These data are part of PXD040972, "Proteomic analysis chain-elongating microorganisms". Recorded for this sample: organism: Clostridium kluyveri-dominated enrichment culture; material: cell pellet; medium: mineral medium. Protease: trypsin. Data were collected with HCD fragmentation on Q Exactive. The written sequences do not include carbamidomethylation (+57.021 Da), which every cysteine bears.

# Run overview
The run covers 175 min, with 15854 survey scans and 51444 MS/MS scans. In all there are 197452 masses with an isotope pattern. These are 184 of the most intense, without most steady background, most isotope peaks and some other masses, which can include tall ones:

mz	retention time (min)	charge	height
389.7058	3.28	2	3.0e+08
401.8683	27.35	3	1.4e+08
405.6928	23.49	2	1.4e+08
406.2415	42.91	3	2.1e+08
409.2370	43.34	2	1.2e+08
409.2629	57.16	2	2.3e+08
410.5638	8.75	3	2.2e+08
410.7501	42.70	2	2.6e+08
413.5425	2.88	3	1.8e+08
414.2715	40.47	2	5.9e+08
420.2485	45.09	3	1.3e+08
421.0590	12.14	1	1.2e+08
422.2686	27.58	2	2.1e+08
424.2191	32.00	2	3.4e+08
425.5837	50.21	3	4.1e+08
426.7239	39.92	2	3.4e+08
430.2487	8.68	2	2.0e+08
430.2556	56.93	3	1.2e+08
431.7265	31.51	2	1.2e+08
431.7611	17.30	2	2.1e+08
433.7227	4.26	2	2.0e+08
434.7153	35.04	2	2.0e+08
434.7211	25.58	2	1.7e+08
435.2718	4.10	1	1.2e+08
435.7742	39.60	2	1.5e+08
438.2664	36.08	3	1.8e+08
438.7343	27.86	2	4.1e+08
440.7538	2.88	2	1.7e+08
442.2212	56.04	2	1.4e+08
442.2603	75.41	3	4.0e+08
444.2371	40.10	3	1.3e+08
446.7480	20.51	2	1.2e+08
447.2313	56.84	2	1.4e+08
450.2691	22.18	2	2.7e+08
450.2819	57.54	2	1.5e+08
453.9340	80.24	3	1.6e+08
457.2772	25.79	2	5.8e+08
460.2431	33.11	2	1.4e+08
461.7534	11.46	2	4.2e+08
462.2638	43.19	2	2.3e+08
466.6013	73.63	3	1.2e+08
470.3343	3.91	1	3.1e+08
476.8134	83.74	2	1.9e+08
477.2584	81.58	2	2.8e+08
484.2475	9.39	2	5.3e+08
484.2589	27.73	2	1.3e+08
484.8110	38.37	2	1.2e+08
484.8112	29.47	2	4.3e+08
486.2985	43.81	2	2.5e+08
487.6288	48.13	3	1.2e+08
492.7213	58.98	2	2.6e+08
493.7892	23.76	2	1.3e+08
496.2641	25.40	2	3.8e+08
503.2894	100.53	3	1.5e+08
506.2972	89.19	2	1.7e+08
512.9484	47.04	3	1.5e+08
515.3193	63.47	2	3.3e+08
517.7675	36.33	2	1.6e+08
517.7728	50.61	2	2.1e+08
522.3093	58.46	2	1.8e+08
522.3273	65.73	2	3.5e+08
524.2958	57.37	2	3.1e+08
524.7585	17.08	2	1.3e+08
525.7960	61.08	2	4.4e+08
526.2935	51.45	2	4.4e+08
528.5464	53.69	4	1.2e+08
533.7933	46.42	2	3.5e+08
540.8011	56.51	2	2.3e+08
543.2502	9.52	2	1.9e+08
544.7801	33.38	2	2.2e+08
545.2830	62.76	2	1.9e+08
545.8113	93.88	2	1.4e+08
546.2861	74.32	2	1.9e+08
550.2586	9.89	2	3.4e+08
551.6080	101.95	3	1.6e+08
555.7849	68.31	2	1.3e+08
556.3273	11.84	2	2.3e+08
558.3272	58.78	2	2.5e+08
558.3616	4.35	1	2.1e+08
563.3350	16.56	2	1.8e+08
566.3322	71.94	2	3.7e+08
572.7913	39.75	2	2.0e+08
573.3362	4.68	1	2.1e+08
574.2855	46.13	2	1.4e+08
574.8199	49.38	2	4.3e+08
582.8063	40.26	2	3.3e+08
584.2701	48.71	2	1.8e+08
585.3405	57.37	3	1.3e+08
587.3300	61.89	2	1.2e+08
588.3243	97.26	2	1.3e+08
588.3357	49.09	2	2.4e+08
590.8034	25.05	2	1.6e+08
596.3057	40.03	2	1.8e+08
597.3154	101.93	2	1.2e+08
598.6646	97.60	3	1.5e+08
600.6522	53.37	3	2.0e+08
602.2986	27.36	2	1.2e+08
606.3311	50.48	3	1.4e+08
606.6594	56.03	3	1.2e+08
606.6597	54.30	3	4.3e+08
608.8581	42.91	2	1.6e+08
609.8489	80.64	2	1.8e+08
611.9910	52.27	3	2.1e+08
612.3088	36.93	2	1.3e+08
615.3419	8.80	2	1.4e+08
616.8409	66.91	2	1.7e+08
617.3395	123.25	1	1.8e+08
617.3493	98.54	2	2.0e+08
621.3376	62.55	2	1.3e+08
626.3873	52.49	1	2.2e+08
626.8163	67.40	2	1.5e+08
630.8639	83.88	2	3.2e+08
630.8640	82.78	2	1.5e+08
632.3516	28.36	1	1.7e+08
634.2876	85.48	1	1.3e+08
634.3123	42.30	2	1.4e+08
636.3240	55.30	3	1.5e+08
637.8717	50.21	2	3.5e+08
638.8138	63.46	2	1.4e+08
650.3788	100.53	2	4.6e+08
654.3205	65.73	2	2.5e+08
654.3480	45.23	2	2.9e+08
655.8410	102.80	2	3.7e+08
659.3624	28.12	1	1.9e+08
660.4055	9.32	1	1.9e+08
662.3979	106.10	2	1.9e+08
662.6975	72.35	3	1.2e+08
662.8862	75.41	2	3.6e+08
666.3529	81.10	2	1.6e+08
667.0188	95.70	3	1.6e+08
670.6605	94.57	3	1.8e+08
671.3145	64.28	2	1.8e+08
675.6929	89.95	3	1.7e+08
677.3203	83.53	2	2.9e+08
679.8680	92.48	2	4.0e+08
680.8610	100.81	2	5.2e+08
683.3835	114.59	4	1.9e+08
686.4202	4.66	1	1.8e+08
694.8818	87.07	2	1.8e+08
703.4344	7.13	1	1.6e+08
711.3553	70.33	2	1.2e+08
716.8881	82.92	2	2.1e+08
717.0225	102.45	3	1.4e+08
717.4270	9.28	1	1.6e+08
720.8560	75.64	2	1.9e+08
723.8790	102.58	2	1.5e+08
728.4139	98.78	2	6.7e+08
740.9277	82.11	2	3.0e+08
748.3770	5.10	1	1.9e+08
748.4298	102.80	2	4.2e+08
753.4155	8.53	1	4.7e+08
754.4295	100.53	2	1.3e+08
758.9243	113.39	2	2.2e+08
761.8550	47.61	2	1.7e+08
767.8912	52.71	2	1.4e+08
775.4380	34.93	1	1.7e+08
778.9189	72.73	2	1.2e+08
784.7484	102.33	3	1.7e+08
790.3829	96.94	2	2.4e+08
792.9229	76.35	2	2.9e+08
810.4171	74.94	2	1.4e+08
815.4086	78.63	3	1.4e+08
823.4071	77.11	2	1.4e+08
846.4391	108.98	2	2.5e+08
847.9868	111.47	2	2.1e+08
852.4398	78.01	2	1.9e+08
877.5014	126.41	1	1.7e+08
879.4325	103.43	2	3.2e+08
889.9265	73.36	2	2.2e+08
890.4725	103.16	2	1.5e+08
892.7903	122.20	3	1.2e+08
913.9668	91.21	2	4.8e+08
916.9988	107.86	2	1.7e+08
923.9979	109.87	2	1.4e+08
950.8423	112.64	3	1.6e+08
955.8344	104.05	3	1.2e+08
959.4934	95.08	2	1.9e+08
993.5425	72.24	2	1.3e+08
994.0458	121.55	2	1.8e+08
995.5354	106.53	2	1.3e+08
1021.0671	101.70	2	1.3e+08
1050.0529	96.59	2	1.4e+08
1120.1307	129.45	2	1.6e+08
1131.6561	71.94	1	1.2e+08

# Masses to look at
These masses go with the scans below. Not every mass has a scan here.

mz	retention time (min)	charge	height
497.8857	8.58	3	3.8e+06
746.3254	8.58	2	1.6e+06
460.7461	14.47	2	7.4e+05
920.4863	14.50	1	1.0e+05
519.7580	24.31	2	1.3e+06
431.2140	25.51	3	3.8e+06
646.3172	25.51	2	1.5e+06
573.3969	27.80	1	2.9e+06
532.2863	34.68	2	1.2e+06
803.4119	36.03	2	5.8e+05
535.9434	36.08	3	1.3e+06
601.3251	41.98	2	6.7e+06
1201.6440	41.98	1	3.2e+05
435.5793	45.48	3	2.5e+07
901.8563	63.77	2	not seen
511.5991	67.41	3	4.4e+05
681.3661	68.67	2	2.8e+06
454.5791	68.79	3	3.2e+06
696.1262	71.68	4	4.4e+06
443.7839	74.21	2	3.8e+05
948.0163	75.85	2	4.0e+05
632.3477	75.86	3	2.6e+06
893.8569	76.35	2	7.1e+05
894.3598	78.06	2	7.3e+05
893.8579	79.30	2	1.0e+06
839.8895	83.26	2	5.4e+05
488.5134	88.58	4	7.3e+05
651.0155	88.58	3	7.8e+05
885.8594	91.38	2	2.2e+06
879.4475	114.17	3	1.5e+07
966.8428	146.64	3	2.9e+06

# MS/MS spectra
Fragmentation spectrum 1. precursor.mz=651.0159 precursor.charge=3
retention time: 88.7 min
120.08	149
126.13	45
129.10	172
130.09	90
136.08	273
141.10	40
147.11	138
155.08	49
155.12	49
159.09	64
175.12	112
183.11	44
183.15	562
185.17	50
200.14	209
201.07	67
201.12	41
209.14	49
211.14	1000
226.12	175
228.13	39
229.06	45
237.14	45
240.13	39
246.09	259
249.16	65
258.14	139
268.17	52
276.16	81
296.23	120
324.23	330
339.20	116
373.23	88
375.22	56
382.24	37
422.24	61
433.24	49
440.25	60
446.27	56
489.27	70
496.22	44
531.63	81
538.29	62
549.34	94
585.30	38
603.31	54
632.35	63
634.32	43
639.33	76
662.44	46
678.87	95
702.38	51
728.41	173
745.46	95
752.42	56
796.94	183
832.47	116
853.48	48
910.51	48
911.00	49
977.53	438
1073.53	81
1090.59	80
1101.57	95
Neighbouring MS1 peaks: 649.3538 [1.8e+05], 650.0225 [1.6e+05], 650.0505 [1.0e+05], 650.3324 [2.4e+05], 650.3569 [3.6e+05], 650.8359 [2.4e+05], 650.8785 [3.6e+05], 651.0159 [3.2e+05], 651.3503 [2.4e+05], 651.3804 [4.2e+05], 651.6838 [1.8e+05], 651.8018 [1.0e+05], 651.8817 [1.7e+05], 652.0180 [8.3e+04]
Peptide: MNIHVVRPGDSIWSIAR 0.99
Ions assigned:
- y_1, 175.12
- y_4, 446.27
- y_5, 632.35
- y_7, 832.47
- y_10, 1101.57
- y_12²⁺, 678.87
- y_13²⁺, 728.41
- y_14²⁺, 796.94
- y_14³⁺, 531.63
- y_15²⁺, 853.48
- y_16²⁺, 910.51
- b_2, 246.09
- b_2-NH3, 229.06
- immonium W, 159.09

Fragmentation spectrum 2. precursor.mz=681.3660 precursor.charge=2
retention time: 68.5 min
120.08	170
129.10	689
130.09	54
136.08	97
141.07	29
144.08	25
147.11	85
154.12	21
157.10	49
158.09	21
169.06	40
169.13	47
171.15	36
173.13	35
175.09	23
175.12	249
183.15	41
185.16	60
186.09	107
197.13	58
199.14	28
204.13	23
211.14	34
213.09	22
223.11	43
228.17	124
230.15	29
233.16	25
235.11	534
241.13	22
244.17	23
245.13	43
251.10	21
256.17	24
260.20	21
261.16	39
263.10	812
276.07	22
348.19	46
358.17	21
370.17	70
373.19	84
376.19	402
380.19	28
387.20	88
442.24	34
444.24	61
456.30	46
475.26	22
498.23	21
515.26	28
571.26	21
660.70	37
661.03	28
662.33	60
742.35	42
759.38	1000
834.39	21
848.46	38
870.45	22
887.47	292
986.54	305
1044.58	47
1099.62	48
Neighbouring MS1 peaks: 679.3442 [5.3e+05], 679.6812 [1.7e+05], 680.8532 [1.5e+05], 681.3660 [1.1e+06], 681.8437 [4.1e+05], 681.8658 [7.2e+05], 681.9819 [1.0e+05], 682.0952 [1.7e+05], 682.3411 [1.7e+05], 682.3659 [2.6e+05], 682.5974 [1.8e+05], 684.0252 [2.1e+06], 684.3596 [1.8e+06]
Peptide: DFIVKPFQPDR 0.99
Ions assigned:
- y_1, 175.12
- y_3, 387.20
- y_5, 662.33
- y_6, 759.38
- y_6²⁺, 380.19
- y_7, 887.47
- y_7²⁺, 444.24
- y_8, 986.54
- y_9, 1099.62
- b_2, 263.10
- b_3, 376.19
- b_4, 475.26
- y_1-NH3, 158.09
- y_3-NH3, 370.17
- y_4-NH3, 498.23
- y_6-NH3, 742.35
- y_7-NH3, 870.45
- b_3-H2O, 358.17
- a_2, 235.11
- a_3, 348.19
- internal PD, 213.09
- internal VK, 228.17
- internal FI-CO, 233.16
- internal PF, 245.13
- internal FI, 261.16
- internal PFQ, 373.19
- immonium F, 120.08

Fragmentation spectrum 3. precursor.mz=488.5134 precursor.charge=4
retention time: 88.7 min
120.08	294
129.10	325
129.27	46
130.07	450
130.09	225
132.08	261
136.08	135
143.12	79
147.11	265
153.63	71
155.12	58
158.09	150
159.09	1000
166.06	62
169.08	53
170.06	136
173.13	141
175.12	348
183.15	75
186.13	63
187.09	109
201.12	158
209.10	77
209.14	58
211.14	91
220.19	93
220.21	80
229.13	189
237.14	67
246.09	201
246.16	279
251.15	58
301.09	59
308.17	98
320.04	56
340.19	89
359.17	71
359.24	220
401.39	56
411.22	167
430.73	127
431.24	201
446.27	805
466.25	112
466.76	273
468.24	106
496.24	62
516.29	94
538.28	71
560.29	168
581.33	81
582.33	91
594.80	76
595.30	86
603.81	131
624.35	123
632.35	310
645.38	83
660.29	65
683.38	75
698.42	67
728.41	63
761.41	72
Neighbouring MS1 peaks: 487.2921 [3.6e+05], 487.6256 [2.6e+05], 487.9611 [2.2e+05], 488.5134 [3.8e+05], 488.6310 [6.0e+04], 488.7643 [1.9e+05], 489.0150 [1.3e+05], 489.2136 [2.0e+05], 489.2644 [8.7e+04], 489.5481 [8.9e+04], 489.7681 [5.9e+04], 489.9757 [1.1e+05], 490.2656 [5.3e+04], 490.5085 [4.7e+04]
The same neutral mass as scan 1, in a different charge state and at about the same time. The peaks in common include scan 1's b_2, y_1, y_4, y_5 and y_13²⁺.
Peptide: MNIHVVRPGDSIWSIAR 0.99
Ions assigned:
- y_1, 175.12
- y_2, 246.16
- y_3, 359.24
- y_4, 446.27
- y_5, 632.35
- y_13²⁺, 728.41
- b_2, 246.09
- b_3, 359.17
- b_4, 496.24
- b_5, 595.30
- b_10²⁺, 560.29
- b_11²⁺, 603.81
- y_1-NH3, 158.09
- y_2-NH3, 229.13
- y_5-NH3²⁺, 308.17
- b_11-H2O²⁺, 594.80
- a_4, 468.24
- internal SI-CO, 173.13
- internal SI, 201.12
- internal HV, 237.14
- internal IH, 251.15
- immonium W, 159.09

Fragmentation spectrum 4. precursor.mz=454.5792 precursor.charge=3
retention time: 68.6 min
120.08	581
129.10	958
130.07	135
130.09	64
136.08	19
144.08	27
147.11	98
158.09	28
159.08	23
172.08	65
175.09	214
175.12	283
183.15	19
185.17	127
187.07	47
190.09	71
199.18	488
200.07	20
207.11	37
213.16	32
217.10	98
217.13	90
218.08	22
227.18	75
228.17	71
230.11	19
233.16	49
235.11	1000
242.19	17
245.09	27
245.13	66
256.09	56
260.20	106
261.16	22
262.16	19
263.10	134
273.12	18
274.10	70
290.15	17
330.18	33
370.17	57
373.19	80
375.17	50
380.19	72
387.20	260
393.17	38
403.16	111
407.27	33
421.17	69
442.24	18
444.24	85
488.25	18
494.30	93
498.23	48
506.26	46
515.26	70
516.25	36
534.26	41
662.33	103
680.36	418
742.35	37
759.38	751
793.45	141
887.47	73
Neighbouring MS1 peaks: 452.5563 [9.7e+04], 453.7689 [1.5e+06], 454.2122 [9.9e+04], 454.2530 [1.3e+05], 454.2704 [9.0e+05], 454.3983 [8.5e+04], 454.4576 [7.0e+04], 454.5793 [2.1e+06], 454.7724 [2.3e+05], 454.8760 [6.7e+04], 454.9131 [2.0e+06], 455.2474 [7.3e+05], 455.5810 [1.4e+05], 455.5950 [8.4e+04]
The same neutral mass as scan 2, at another charge and at about the same time. The peaks in common include scan 2's b_2, y_1, y_3, y_5, y_6, y_6²⁺, y_7 and y_7²⁺.
Peptide: DFIVKPFQPDR 0.99
Ions assigned:
- y_1, 175.12
- y_2, 290.15
- y_3, 387.20
- y_4, 515.26
- y_5, 662.33
- y_6, 759.38
- y_6²⁺, 380.19
- y_7, 887.47
- y_7²⁺, 444.24
- b_2, 263.10
- y_1-NH3, 158.09
- y_2-NH3, 273.12
- y_3-NH3, 370.17
- y_4-NH3, 498.23
- y_6-NH3, 742.35
- b_2-H2O, 245.09
- a_2, 235.11
- internal IV-CO, 185.17
- internal IV, 213.16
- internal PF-CO, 217.13
- internal VK, 228.17
- internal FI-CO, 233.16
- internal PF, 245.13
- internal FI, 261.16
- internal PFQ, 373.19
- immonium F, 120.08

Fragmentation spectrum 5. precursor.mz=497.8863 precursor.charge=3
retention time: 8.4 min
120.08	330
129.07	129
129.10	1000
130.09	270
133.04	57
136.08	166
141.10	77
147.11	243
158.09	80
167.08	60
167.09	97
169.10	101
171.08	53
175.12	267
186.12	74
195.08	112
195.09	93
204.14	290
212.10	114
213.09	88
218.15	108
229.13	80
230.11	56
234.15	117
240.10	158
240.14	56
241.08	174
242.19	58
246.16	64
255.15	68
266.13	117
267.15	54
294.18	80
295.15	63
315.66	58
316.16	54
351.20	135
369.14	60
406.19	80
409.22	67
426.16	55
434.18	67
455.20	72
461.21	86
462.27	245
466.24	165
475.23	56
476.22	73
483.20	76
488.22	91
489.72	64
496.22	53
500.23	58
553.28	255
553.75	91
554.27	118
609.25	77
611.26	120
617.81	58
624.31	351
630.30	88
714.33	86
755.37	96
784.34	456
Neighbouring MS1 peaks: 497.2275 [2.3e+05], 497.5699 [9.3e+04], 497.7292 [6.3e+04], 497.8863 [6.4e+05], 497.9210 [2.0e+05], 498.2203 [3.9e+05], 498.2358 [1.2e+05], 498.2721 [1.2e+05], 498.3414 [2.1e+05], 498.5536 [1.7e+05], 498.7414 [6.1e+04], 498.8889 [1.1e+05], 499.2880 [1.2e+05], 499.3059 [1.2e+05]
Peptide: QEQGAGHCASGYAR 0.99
Ions assigned:
- y_1, 175.12
- y_2, 246.16
- y_3, 409.22
- y_4, 466.24
- y_6, 624.31
- y_7, 784.34
- y_8²⁺, 461.21
- y_9²⁺, 489.72
- y_13³⁺, 455.20
- y_1-NH3, 158.09
- y_2-NH3, 229.13
- b_2-H2O, 240.10
- b_2-NH3, 241.08
- b_3-NH3, 369.14
- b_4-NH3, 426.16
- b_5-H2O, 496.22
- a_2, 230.11
- internal AGH, 266.13
- immonium C(cam), 133.04
- immonium Y, 136.08

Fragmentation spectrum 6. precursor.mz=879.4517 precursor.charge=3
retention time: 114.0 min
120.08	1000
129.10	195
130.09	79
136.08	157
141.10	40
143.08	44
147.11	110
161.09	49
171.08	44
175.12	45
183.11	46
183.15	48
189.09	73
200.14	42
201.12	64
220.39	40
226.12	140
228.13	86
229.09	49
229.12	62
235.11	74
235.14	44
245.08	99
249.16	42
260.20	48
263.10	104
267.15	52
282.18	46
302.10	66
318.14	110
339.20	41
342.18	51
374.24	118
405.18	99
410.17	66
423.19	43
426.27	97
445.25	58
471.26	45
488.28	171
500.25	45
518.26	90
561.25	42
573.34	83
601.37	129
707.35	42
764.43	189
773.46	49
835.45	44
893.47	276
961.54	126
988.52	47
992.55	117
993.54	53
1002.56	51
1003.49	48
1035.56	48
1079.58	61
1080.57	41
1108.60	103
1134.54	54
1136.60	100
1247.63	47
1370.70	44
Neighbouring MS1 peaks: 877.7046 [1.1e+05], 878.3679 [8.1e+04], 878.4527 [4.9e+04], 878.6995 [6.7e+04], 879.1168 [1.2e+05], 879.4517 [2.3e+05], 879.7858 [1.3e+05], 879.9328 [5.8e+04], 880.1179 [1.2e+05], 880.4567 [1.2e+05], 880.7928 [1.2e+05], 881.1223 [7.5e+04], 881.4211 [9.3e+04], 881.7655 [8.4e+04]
Peptide: STFSIKPTVFFDEGSVEYLNNLK at M+1 0.99
Ions assigned:
- y_1, 147.11
- y_2, 260.20
- y_3, 374.24
- y_4, 488.28
- y_5, 601.37
- y_6, 764.43
- y_7, 893.47
- y_8, 992.55
- y_9, 1079.58
- y_10, 1136.60
- b_2, 189.09
- b_4, 423.19
- b_9, 961.54
- b_10, 1108.60
- b_12, 1370.70
- y_1-H2O, 129.10
- y_1-NH3, 130.09
- y_4-NH3, 471.26
- y_11-H2O, 1247.63
- b_2-H2O, 171.08
- b_3-H2O, 318.14
- b_4-H2O, 405.18
- b_5-H2O, 518.26
- a_2, 161.09
- internal SI-H2O, 183.11
- internal LN-CO, 200.14
- internal SI, 201.12
- internal LN, 228.13
- internal NN, 229.09
- internal FS, 235.11
- internal DE, 245.08
- internal FD, 263.10
- internal DEG, 302.10
- internal LNN, 342.18
- internal FFD, 410.17
- internal SIKP, 426.27
- internal PTVF, 445.25
- internal PTVFFD, 707.35
- immonium F, 120.08
- immonium Y, 136.08

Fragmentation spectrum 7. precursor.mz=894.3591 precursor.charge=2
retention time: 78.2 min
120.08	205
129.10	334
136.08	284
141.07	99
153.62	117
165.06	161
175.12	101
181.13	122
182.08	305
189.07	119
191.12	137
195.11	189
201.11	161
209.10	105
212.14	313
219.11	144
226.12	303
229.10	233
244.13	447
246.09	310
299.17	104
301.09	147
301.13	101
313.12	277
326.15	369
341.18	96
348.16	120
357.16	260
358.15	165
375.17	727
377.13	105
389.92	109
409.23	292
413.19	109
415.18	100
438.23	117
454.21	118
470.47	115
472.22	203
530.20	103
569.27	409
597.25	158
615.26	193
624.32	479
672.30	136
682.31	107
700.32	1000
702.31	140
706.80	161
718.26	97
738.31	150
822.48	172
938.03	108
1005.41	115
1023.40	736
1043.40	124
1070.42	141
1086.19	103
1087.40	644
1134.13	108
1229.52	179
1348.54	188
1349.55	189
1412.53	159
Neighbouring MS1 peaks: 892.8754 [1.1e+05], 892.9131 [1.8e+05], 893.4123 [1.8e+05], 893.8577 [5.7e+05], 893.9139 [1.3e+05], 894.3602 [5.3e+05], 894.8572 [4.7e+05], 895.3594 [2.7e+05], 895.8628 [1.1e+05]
Peptide: KDMPPMPGGGM[Oxidation]GGMGGMY at M+1 0.85; or KDMPPMP[Oxidation]GGGMGGMGGMY at M+1 0.05
These differ only in where the modification sits.
Ions assigned (first sequence):
- y_1, 182.08
- y_2, 313.12
- y_12, 1087.40
- b_2, 244.13
- b_3, 375.17
- b_4, 472.22
- b_5, 569.27
- b_6, 700.32
- b_13, 1229.52
- b_13²⁺, 615.26
- b_2-H2O, 226.12
- b_3-H2O, 357.16
- b_6-H2O, 682.31
- internal GM, 189.07
- internal PP, 195.11
- internal MP-CO, 201.11
- internal MP, 229.10
- internal GGM, 246.09
- internal MPP, 326.15
- immonium Y, 136.08

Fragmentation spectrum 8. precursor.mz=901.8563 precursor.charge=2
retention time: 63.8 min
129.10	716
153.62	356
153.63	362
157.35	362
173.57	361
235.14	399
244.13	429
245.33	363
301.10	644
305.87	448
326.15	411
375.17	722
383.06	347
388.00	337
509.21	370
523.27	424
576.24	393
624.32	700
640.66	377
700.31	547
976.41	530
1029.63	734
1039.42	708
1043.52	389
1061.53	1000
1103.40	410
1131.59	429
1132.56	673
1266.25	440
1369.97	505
Peptide: KDMPPMPGGGM[Oxidation]GGMGGM[Oxidation]Y 0.25; or KDMPPMPGGGMGGM[Oxidation]GGM[Oxidation]Y 0.20; or KDMPPMPGGGM[Oxidation]GGM[Oxidation]GGMY 0.10; or another sequence or form 0.45
These differ only in where the modification sits.
Ions assigned (first sequence):
- y_12, 1103.40
- b_2, 244.13
- b_3, 375.17
- b_6, 700.31

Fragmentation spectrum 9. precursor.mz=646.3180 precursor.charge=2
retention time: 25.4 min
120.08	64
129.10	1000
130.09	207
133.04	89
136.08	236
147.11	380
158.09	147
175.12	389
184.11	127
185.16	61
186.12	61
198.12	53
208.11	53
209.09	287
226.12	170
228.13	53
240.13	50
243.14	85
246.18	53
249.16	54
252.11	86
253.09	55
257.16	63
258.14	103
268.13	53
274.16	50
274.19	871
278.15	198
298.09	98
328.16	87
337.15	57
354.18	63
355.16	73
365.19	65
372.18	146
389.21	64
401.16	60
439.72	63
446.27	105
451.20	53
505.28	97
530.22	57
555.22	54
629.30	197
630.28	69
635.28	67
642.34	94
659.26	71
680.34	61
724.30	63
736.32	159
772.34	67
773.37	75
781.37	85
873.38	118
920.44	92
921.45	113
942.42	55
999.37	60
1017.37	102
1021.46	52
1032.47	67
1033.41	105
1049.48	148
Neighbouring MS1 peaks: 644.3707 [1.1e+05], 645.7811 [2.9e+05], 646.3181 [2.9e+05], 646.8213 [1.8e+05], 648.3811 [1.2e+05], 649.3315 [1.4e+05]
Peptide: NKEFMHNIMK 0.99
Ions assigned:
- y_1, 147.11
- y_2, 278.15
- y_4, 505.28
- y_5, 642.34
- y_6, 773.37
- y_7, 920.44
- y_8, 1049.48
- b_2, 243.14
- b_3, 372.18
- b_7²⁺, 451.20
- y_1-H2O, 129.10
- y_1-NH3, 130.09
- y_8-NH3, 1032.47
- b_2-NH3, 226.12
- b_3-H2O, 354.18
- b_3-NH3, 355.16
- internal HNI, 365.19
- immonium F, 120.08

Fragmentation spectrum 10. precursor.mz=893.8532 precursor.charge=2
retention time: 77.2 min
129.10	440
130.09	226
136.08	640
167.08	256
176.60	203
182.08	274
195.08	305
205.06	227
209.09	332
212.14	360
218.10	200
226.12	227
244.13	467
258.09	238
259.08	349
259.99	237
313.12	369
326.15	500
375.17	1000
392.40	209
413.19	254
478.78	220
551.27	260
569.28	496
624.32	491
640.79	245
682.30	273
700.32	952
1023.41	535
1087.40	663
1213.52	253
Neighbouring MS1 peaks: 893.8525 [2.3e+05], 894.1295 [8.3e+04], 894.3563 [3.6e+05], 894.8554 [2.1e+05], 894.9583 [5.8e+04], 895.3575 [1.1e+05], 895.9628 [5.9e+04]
Peptide: KDMPPMPGGGMGGM[Oxidation]GGMY 0.75; or KDMPPMPGGGM[Oxidation]GGMGGMY 0.10; or KDMPPMPGGGMGGMGGM[Oxidation]Y 0.05
These differ only in where the modification sits.
Ions assigned (first sequence):
- y_1, 182.08
- y_2, 313.12
- y_12, 1087.40
- b_2, 244.13
- b_3, 375.17
- b_5, 569.28
- b_6, 700.32
- b_13, 1213.52
- b_2-H2O, 226.12
- b_5-H2O, 551.27
- b_6-H2O, 682.30
- internal GM[Oxidation], 205.06
- internal MPP, 326.15
- immonium Y, 136.08

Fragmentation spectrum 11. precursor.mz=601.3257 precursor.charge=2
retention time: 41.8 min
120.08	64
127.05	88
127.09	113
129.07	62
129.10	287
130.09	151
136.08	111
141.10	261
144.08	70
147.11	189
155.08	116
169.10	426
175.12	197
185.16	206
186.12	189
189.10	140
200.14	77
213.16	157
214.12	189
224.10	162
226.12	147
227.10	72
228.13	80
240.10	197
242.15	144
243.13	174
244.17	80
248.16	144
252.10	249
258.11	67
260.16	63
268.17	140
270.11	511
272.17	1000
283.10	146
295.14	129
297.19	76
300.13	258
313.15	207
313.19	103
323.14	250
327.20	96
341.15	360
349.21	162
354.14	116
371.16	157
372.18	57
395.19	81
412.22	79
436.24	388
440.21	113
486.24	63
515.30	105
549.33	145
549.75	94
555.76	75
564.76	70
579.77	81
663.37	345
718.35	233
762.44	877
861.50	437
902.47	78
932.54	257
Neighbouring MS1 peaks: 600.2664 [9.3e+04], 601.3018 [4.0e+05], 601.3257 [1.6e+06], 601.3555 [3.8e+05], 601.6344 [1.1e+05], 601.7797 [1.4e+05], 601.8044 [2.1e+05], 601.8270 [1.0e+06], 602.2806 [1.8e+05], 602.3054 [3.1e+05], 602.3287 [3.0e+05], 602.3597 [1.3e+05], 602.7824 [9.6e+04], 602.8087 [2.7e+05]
Peptide: DGPAVVNISTTK 0.99
Ions assigned:
- y_1, 147.11
- y_2, 248.16
- y_3, 349.21
- y_4, 436.24
- y_5, 549.33
- y_6, 663.37
- y_7, 762.44
- y_8, 861.50
- y_9, 932.54
- y_10²⁺, 515.30
- b_3, 270.11
- b_4, 341.15
- b_5, 440.21
- y_1-H2O, 129.10
- y_1-NH3, 130.09
- b_3-H2O, 252.10
- b_4-H2O, 323.14
- a_4, 313.15
- a_5, 412.22
- internal GPA, 226.12
- internal PAV, 268.17
- internal VVN, 313.19
- internal VNI, 327.20

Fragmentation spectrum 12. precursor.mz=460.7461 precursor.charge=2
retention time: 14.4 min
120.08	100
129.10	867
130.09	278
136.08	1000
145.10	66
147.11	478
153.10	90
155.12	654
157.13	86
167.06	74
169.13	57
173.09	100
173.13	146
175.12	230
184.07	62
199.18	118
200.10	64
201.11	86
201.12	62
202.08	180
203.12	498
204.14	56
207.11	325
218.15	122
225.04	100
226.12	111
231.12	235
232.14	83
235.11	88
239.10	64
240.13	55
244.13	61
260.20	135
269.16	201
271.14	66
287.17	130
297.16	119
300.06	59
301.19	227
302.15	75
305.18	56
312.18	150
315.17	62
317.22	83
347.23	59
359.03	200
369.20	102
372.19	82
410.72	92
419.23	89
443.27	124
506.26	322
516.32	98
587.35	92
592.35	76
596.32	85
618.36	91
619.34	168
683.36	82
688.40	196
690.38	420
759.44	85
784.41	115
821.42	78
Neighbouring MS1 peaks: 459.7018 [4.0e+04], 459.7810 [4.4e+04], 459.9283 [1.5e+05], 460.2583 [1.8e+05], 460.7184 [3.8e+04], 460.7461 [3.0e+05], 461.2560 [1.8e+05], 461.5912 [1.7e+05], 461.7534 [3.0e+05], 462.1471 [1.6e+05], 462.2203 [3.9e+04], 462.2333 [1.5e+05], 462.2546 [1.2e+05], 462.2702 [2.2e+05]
Peptide: VMAISGGSAK 0.99
Ions assigned:
- y_1, 147.11
- y_2, 218.15
- y_3, 305.18
- y_5, 419.23
- y_6, 506.26
- y_7, 619.34
- y_8, 690.38
- y_9, 821.42
- b_2, 231.12
- b_3, 302.15
- y_1-H2O, 129.10
- y_1-NH3, 130.09
- y_2-NH3, 201.12
- y_3-H2O, 287.17
- a_2, 203.12
- internal SGG-H2O, 184.07
- internal SGG, 202.08
- internal ISGG, 315.17

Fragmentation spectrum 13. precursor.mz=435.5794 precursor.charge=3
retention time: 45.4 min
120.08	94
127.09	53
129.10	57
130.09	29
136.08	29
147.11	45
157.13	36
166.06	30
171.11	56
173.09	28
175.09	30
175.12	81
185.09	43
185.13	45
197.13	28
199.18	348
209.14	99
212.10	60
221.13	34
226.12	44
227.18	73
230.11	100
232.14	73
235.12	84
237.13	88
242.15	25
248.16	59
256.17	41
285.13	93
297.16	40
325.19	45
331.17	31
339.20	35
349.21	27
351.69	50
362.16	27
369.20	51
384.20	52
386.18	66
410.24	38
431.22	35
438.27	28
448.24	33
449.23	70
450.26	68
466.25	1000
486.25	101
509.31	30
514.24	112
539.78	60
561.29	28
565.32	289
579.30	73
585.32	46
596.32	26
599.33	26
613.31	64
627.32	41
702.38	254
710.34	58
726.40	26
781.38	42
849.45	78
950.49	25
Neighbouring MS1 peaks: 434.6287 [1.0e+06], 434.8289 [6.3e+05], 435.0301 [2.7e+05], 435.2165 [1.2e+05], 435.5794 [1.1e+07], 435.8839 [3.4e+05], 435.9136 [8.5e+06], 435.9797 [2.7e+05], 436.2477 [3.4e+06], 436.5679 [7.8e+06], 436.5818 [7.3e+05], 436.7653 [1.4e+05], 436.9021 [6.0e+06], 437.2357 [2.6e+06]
Peptide: ILGATFHVPHGR 0.99
Ions assigned:
- y_1, 175.12
- y_2, 232.14
- y_3, 369.20
- y_4, 466.25
- y_5, 565.32
- y_6, 702.38
- y_6²⁺, 351.69
- y_7, 849.45
- y_8, 950.49
- y_10²⁺, 539.78
- y_11²⁺, 596.32
- b_2, 227.18
- y_4-H2O, 448.24
- y_4-NH3, 449.23
- b_5-H2O, 438.27
- a_2, 199.18
- internal LG, 171.11
- internal AT, 173.09
- internal VP, 197.13
- internal HV-CO, 209.14
- internal GAT-H2O, 212.10
- internal GAT, 230.11
- internal PH, 235.12
- internal HV, 237.13
- internal LGA, 242.15
- internal FH, 285.13
- internal FHV, 384.20
- internal TFH, 386.18
- immonium F, 120.08

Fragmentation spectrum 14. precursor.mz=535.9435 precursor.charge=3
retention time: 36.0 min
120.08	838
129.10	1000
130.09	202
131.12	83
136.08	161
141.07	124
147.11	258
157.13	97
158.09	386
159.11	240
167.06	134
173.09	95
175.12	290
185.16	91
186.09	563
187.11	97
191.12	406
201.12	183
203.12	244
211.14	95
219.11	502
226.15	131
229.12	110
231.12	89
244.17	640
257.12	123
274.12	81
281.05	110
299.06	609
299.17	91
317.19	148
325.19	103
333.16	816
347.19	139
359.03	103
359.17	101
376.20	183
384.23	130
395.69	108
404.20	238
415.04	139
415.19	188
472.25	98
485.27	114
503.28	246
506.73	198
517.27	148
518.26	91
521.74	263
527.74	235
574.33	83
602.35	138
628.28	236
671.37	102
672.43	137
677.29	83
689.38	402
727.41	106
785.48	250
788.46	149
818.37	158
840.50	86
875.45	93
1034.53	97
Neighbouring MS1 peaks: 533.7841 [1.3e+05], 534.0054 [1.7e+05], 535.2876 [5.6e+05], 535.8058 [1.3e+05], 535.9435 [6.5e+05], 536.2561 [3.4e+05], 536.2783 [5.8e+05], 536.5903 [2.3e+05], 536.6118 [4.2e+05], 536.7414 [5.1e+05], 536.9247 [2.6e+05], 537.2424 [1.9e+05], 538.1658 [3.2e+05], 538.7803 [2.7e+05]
Peptide: ICDKDSVVSVTGTPK 0.99
Ions assigned:
- y_1, 147.11
- y_2, 244.17
- y_5, 503.28
- y_6, 602.35
- y_7, 689.38
- y_8, 788.46
- b_2, 274.12
- b_7, 818.37
- y_1-H2O, 129.10
- y_1-NH3, 130.09
- y_2-H2O, 226.15
- y_4-H2O, 384.23
- y_5-H2O, 485.27
- y_7-H2O, 671.37

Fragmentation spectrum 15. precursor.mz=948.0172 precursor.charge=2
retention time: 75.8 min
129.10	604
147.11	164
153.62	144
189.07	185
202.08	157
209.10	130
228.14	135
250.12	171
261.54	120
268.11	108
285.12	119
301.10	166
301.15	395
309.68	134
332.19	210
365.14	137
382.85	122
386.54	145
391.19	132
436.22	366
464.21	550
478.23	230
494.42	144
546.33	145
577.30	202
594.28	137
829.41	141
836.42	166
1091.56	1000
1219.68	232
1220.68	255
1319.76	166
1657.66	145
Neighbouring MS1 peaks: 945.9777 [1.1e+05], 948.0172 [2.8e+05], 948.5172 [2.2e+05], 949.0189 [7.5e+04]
Peptide: VSNYIVKPFTAETLGQK 0.99
Ions assigned:
- y_1, 147.11
- y_3, 332.19
- y_5, 546.33
- y_10, 1091.56
- y_11, 1219.68
- b_3, 301.15
- b_4, 464.21
- b_5, 577.30
- b_11, 1220.68
- y_1-H2O, 129.10
- a_4, 436.22
- internal SN, 202.08
- internal SNY, 365.14
- internal SNYI, 478.23

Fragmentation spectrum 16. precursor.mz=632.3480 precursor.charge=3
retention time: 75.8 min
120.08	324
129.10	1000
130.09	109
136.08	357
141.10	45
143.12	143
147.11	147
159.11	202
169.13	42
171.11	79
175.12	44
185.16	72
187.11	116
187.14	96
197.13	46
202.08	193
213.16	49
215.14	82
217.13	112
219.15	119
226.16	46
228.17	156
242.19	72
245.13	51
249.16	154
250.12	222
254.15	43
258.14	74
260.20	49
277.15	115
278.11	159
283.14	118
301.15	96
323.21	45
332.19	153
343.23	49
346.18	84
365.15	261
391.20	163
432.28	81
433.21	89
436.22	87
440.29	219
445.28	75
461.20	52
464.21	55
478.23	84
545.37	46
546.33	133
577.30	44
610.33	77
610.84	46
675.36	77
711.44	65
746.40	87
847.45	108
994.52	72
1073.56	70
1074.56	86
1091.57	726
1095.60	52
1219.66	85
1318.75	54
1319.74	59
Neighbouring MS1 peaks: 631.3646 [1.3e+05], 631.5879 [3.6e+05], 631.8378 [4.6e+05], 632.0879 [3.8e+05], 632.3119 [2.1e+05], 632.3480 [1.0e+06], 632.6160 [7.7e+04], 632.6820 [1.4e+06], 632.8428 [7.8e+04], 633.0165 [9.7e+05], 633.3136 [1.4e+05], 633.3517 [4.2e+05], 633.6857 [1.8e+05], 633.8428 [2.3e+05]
Same neutral mass as scan 15, at another charge and at about the same time. Shared peaks include scan 15's b_3, b_4, b_5, y_1, y_3, y_5, y_10 and y_11.
Peptide: VSNYIVKPFTAETLGQK 0.99
Ions assigned:
- y_1, 147.11
- y_3, 332.19
- y_4, 445.28
- y_5, 546.33
- y_6, 675.36
- y_7, 746.40
- y_8, 847.45
- y_9, 994.52
- y_10, 1091.57
- y_11, 1219.66
- y_12, 1318.75
- b_2, 187.11
- b_3, 301.15
- b_4, 464.21
- b_5, 577.30
- b_11²⁺, 610.84
- y_1-H2O, 129.10
- y_1-NH3, 130.09
- y_2-NH3, 258.14
- y_10-H2O, 1073.56
- y_10-NH3, 1074.56
- b_3-H2O, 283.14
- a_2, 159.11
- a_4, 436.22
- internal LG-CO, 143.12
- internal LG, 171.11
- internal IV-CO, 185.16
- internal TL-CO, 187.14
- internal TL-H2O, 197.13
- internal SN, 202.08
- internal IV, 213.16
- internal TL, 215.14
- internal PF-CO, 217.13
- internal KP, 226.16
- internal VK, 228.17
- internal PF, 245.13
- internal YI-CO, 249.16
- internal NY-CO, 250.12
- internal YI, 277.15
- internal NY, 278.11
- internal PFT, 346.18
- internal SNY, 365.15
- internal NYI, 391.20
- internal SNYI, 478.23
- immonium F, 120.08
- immonium Y, 136.08

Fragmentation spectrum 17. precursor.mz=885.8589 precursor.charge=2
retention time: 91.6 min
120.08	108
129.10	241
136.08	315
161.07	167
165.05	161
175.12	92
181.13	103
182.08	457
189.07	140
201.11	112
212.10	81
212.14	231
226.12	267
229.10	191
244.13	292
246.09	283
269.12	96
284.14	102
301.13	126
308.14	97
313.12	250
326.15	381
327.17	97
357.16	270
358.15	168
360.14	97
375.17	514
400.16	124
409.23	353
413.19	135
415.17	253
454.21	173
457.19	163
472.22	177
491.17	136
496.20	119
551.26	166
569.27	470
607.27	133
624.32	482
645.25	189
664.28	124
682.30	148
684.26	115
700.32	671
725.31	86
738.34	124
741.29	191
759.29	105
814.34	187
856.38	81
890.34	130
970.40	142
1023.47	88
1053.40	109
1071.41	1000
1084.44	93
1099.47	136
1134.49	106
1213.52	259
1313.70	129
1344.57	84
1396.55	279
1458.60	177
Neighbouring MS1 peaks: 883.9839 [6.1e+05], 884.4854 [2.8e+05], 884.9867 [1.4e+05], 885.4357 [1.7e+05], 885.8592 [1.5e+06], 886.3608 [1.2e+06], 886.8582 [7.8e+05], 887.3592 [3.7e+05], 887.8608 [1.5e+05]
Peptide: KDMPPMPGGGMGGMGGMY 0.99
Ions assigned:
- y_1, 182.08
- y_2, 313.12
- y_12, 1071.41
- y_15, 1396.55
- b_2, 244.13
- b_3, 375.17
- b_4, 472.22
- b_6, 700.32
- b_11, 1099.47
- b_13, 1213.52
- b_13²⁺, 607.27
- b_14, 1344.57
- b_16, 1458.60
- b_2-H2O, 226.12
- b_3-H2O, 357.16
- b_4-H2O, 454.21
- b_5-H2O, 551.26
- b_6-H2O, 682.30
- internal GM-CO, 161.07
- internal GM, 189.07
- internal MP-CO, 201.11
- internal PGG, 212.10
- internal MP, 229.10
- internal GGM, 246.09
- internal PGGG, 269.12
- internal MPP, 326.15
- internal PGGGM, 400.16
- internal PGGGMG, 457.19
- immonium Y, 136.08

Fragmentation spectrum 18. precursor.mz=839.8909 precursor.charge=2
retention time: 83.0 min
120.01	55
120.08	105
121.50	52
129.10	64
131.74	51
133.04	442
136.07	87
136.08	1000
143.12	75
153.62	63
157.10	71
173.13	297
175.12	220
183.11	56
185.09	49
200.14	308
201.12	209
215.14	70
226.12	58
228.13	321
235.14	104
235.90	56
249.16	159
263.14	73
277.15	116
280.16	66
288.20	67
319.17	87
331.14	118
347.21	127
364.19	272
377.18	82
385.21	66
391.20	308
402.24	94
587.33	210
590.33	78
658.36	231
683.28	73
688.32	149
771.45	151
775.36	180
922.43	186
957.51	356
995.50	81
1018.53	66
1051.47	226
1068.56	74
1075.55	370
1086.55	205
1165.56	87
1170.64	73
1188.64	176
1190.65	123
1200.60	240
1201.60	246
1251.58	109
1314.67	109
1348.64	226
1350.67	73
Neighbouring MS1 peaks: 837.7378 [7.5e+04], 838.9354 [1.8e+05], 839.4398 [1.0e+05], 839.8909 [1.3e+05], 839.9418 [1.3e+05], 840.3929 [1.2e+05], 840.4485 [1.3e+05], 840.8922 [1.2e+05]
Peptide: GLCPSIEFSPEDATR 0.99
Ions assigned:
- y_1, 175.12
- y_3, 347.21
- y_6, 688.32
- y_7, 775.36
- y_8, 922.43
- y_9, 1051.47
- y_11, 1251.58
- y_12, 1348.64
- b_3, 331.14
- a_2, 143.12
- immonium F, 120.08
- immonium C(cam), 133.04

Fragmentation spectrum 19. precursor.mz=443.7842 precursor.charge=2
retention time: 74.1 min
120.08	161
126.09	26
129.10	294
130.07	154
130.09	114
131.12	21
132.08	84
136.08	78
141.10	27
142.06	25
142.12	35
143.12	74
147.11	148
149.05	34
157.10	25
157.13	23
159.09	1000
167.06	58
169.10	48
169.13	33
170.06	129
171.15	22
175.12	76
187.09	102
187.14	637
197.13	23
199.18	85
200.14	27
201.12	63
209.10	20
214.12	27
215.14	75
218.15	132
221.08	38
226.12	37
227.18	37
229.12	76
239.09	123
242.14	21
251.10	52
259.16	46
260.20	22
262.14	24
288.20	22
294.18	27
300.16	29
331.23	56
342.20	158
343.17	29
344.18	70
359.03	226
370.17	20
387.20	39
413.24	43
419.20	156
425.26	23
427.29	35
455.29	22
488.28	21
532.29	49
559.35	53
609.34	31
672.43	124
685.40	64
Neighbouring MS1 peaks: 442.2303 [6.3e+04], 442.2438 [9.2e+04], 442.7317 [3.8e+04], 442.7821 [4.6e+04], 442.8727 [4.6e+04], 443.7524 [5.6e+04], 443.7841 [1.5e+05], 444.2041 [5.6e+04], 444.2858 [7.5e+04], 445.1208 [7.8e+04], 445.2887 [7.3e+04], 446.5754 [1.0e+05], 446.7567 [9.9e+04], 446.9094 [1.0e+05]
Peptide: LTLVELAK 0.85; or another sequence or form 0.15
Ions assigned:
- y_1, 147.11
- y_2, 218.15
- y_3, 331.23
- y_5, 559.35
- y_6, 672.43
- b_2, 215.14
- b_4, 427.29
- y_1-H2O, 129.10
- y_1-NH3, 130.09
- y_2-H2O, 200.14
- y_2-NH3, 201.12
- b_2-H2O, 197.13
- a_2, 187.14
- internal LVE, 342.20
- internal VELA, 413.24
- internal LVEL, 455.29

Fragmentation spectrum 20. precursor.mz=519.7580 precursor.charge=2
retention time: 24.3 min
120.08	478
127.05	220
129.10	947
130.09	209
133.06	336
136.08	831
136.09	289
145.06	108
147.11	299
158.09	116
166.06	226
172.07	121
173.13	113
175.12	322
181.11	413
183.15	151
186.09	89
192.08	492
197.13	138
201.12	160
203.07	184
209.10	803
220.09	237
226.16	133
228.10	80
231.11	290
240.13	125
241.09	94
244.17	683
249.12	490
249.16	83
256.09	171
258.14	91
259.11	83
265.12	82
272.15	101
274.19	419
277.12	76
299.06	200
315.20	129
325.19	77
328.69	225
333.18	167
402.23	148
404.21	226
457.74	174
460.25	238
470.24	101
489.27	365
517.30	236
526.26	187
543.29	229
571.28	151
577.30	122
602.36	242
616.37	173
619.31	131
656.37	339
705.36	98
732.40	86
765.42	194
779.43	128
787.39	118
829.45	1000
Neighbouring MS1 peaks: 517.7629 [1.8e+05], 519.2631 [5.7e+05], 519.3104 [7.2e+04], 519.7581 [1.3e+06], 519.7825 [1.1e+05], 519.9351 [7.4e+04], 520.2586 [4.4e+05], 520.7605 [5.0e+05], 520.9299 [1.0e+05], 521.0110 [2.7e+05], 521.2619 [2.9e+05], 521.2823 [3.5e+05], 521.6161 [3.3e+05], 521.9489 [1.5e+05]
Peptide: GSEYLSSAPK 0.99
Ions assigned:
- y_1, 147.11
- y_2, 244.17
- y_3, 315.20
- y_4, 402.23
- y_5, 489.27
- y_6, 602.36
- y_7, 765.42
- b_2, 145.06
- y_1-H2O, 129.10
- y_1-NH3, 130.09
- y_2-H2O, 226.16
- b_2-H2O, 127.05
- b_3-H2O, 256.09
- immonium Y, 136.08

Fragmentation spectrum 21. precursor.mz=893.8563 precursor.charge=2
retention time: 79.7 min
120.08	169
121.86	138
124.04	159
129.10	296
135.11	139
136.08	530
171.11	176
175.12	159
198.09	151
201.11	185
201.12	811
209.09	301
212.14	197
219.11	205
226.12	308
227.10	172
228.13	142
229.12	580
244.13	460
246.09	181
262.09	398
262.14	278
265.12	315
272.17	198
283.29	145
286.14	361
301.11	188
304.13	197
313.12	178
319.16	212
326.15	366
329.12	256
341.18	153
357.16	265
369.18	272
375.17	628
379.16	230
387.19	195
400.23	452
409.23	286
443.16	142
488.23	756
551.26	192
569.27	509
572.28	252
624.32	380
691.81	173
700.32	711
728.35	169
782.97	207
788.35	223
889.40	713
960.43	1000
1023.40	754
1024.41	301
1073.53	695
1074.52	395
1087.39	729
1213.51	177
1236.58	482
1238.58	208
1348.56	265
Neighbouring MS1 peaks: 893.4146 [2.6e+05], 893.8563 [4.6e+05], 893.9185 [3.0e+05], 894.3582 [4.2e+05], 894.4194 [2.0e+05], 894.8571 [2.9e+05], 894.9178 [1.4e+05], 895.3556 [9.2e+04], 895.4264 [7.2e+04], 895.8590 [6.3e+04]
Against scan 17, this peptide measures about 15.99 Da heavier. Recurring here: that scan's b_2, b_3, b_6 and b_13. Moved by the same mass: scan 17's y_2 to 329.12, y_12 to 1087.39.
Peptide: KDMPPMPGGGMGGMGGM[Oxidation]Y 0.80; or KDMPPMPGGGMGGM[Oxidation]GGMY 0.10
These differ only in where the modification sits.
Ions assigned (first sequence):
- y_2, 329.12
- y_4, 443.16
- y_12, 1087.39
- b_2, 244.13
- b_3, 375.17
- b_5, 569.27
- b_6, 700.32
- b_13, 1213.51
- y_2-CH4SO, 265.12
- y_4-CH4SO, 379.16
- y_12-CH4SO, 1023.40
- b_2-H2O, 226.12
- b_2-NH3, 227.10
- b_3-H2O, 357.16
- b_5-H2O, 551.26
- internal GGM, 246.09
- internal GGM[Oxidation], 262.09
- internal MPP, 326.15
- immonium Y, 136.08

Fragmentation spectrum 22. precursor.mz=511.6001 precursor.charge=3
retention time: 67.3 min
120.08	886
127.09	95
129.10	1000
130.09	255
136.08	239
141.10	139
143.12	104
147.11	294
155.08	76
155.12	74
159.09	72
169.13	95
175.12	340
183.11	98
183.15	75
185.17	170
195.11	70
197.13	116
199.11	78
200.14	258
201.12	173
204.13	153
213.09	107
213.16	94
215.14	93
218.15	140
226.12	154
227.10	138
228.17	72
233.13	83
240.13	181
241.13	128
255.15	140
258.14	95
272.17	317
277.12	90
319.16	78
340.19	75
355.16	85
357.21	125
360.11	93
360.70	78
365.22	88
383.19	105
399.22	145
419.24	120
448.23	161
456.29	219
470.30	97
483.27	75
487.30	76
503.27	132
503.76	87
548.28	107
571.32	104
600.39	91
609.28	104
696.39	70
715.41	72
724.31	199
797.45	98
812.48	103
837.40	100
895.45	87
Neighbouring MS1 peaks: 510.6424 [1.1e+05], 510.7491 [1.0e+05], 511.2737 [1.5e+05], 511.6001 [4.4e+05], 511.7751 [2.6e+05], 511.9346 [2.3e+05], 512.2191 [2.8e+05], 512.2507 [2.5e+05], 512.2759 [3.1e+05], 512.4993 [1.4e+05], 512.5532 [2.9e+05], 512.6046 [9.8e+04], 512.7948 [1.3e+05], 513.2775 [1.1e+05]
Peptide: VKEIPELDDEFAK 0.99
Ions assigned:
- y_1, 147.11
- y_2, 218.15
- y_3, 365.22
- y_3²⁺, 183.11
- y_5, 609.28
- y_6, 724.31
- y_7, 837.40
- b_2, 228.17
- b_3, 357.21
- b_4, 470.30
- b_6, 696.39
- y_1-H2O, 129.10
- y_1-NH3, 130.09
- y_2-H2O, 200.14
- y_2-NH3, 201.12
- b_3-NH3, 340.19
- internal DDE, 360.11
- immonium F, 120.08

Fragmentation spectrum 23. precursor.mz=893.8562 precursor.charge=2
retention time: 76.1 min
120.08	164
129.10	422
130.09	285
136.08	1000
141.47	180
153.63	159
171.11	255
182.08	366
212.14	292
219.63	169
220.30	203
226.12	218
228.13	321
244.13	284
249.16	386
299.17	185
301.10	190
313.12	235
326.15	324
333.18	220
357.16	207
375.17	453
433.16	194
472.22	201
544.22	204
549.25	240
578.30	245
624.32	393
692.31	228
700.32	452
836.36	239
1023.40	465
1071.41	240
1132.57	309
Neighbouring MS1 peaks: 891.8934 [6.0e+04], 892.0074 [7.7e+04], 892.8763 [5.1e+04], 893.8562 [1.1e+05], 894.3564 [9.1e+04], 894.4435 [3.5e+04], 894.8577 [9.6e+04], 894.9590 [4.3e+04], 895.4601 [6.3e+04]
Peptide: KDMPPMPGGGM[Oxidation]GGMGGMY 0.45; or KDMPPMPGGGMGGM[Oxidation]GGMY 0.40; or another sequence or form 0.15
These differ only in where the modification sits.
Ions assigned (first sequence):
- y_1, 182.08
- y_2, 313.12
- b_2, 244.13
- b_3, 375.17
- b_4, 472.22
- b_6, 700.32
- y_12-CH4SO, 1023.40
- b_2-H2O, 226.12
- b_3-H2O, 357.16
- internal MPP, 326.15
- immonium Y, 136.08

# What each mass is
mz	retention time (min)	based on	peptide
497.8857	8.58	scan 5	QEQGAGHCASGYAR
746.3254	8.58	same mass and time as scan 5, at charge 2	QEQGAGHCASGYAR
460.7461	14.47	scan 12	VMAISGGSAK
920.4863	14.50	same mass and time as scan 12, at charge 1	VMAISGGSAK
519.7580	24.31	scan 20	GSEYLSSAPK
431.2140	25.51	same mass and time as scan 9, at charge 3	NKEFMHNIMK
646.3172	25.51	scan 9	NKEFMHNIMK
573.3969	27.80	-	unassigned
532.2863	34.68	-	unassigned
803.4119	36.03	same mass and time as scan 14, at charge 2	ICDKDSVVSVTGTPK
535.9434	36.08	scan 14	ICDKDSVVSVTGTPK
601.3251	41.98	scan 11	DGPAVVNISTTK
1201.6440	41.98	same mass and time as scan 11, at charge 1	DGPAVVNISTTK
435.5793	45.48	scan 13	ILGATFHVPHGR
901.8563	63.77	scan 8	KDMPPMPGGGM[Oxidation]GGMGGM[Oxidation]Y (only a guess)
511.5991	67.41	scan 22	VKEIPELDDEFAK
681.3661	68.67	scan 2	DFIVKPFQPDR
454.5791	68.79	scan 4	DFIVKPFQPDR
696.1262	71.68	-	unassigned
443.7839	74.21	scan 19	LTLVELAK
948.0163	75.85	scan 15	VSNYIVKPFTAETLGQK
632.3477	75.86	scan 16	VSNYIVKPFTAETLGQK
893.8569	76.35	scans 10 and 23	KDMPPMPGGGMGGM[Oxidation]GGMY (site uncertain)
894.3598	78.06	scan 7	KDMPPMPGGGM[Oxidation]GGMGGMY at M+1 (site uncertain)
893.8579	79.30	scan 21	KDMPPMPGGGMGGMGGM[Oxidation]Y (site uncertain)
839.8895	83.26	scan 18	GLCPSIEFSPEDATR
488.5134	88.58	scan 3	MNIHVVRPGDSIWSIAR
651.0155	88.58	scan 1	MNIHVVRPGDSIWSIAR
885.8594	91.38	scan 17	KDMPPMPGGGMGGMGGMY
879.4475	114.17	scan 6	STFSIKPTVFFDEGSVEYLNNLK at M+1
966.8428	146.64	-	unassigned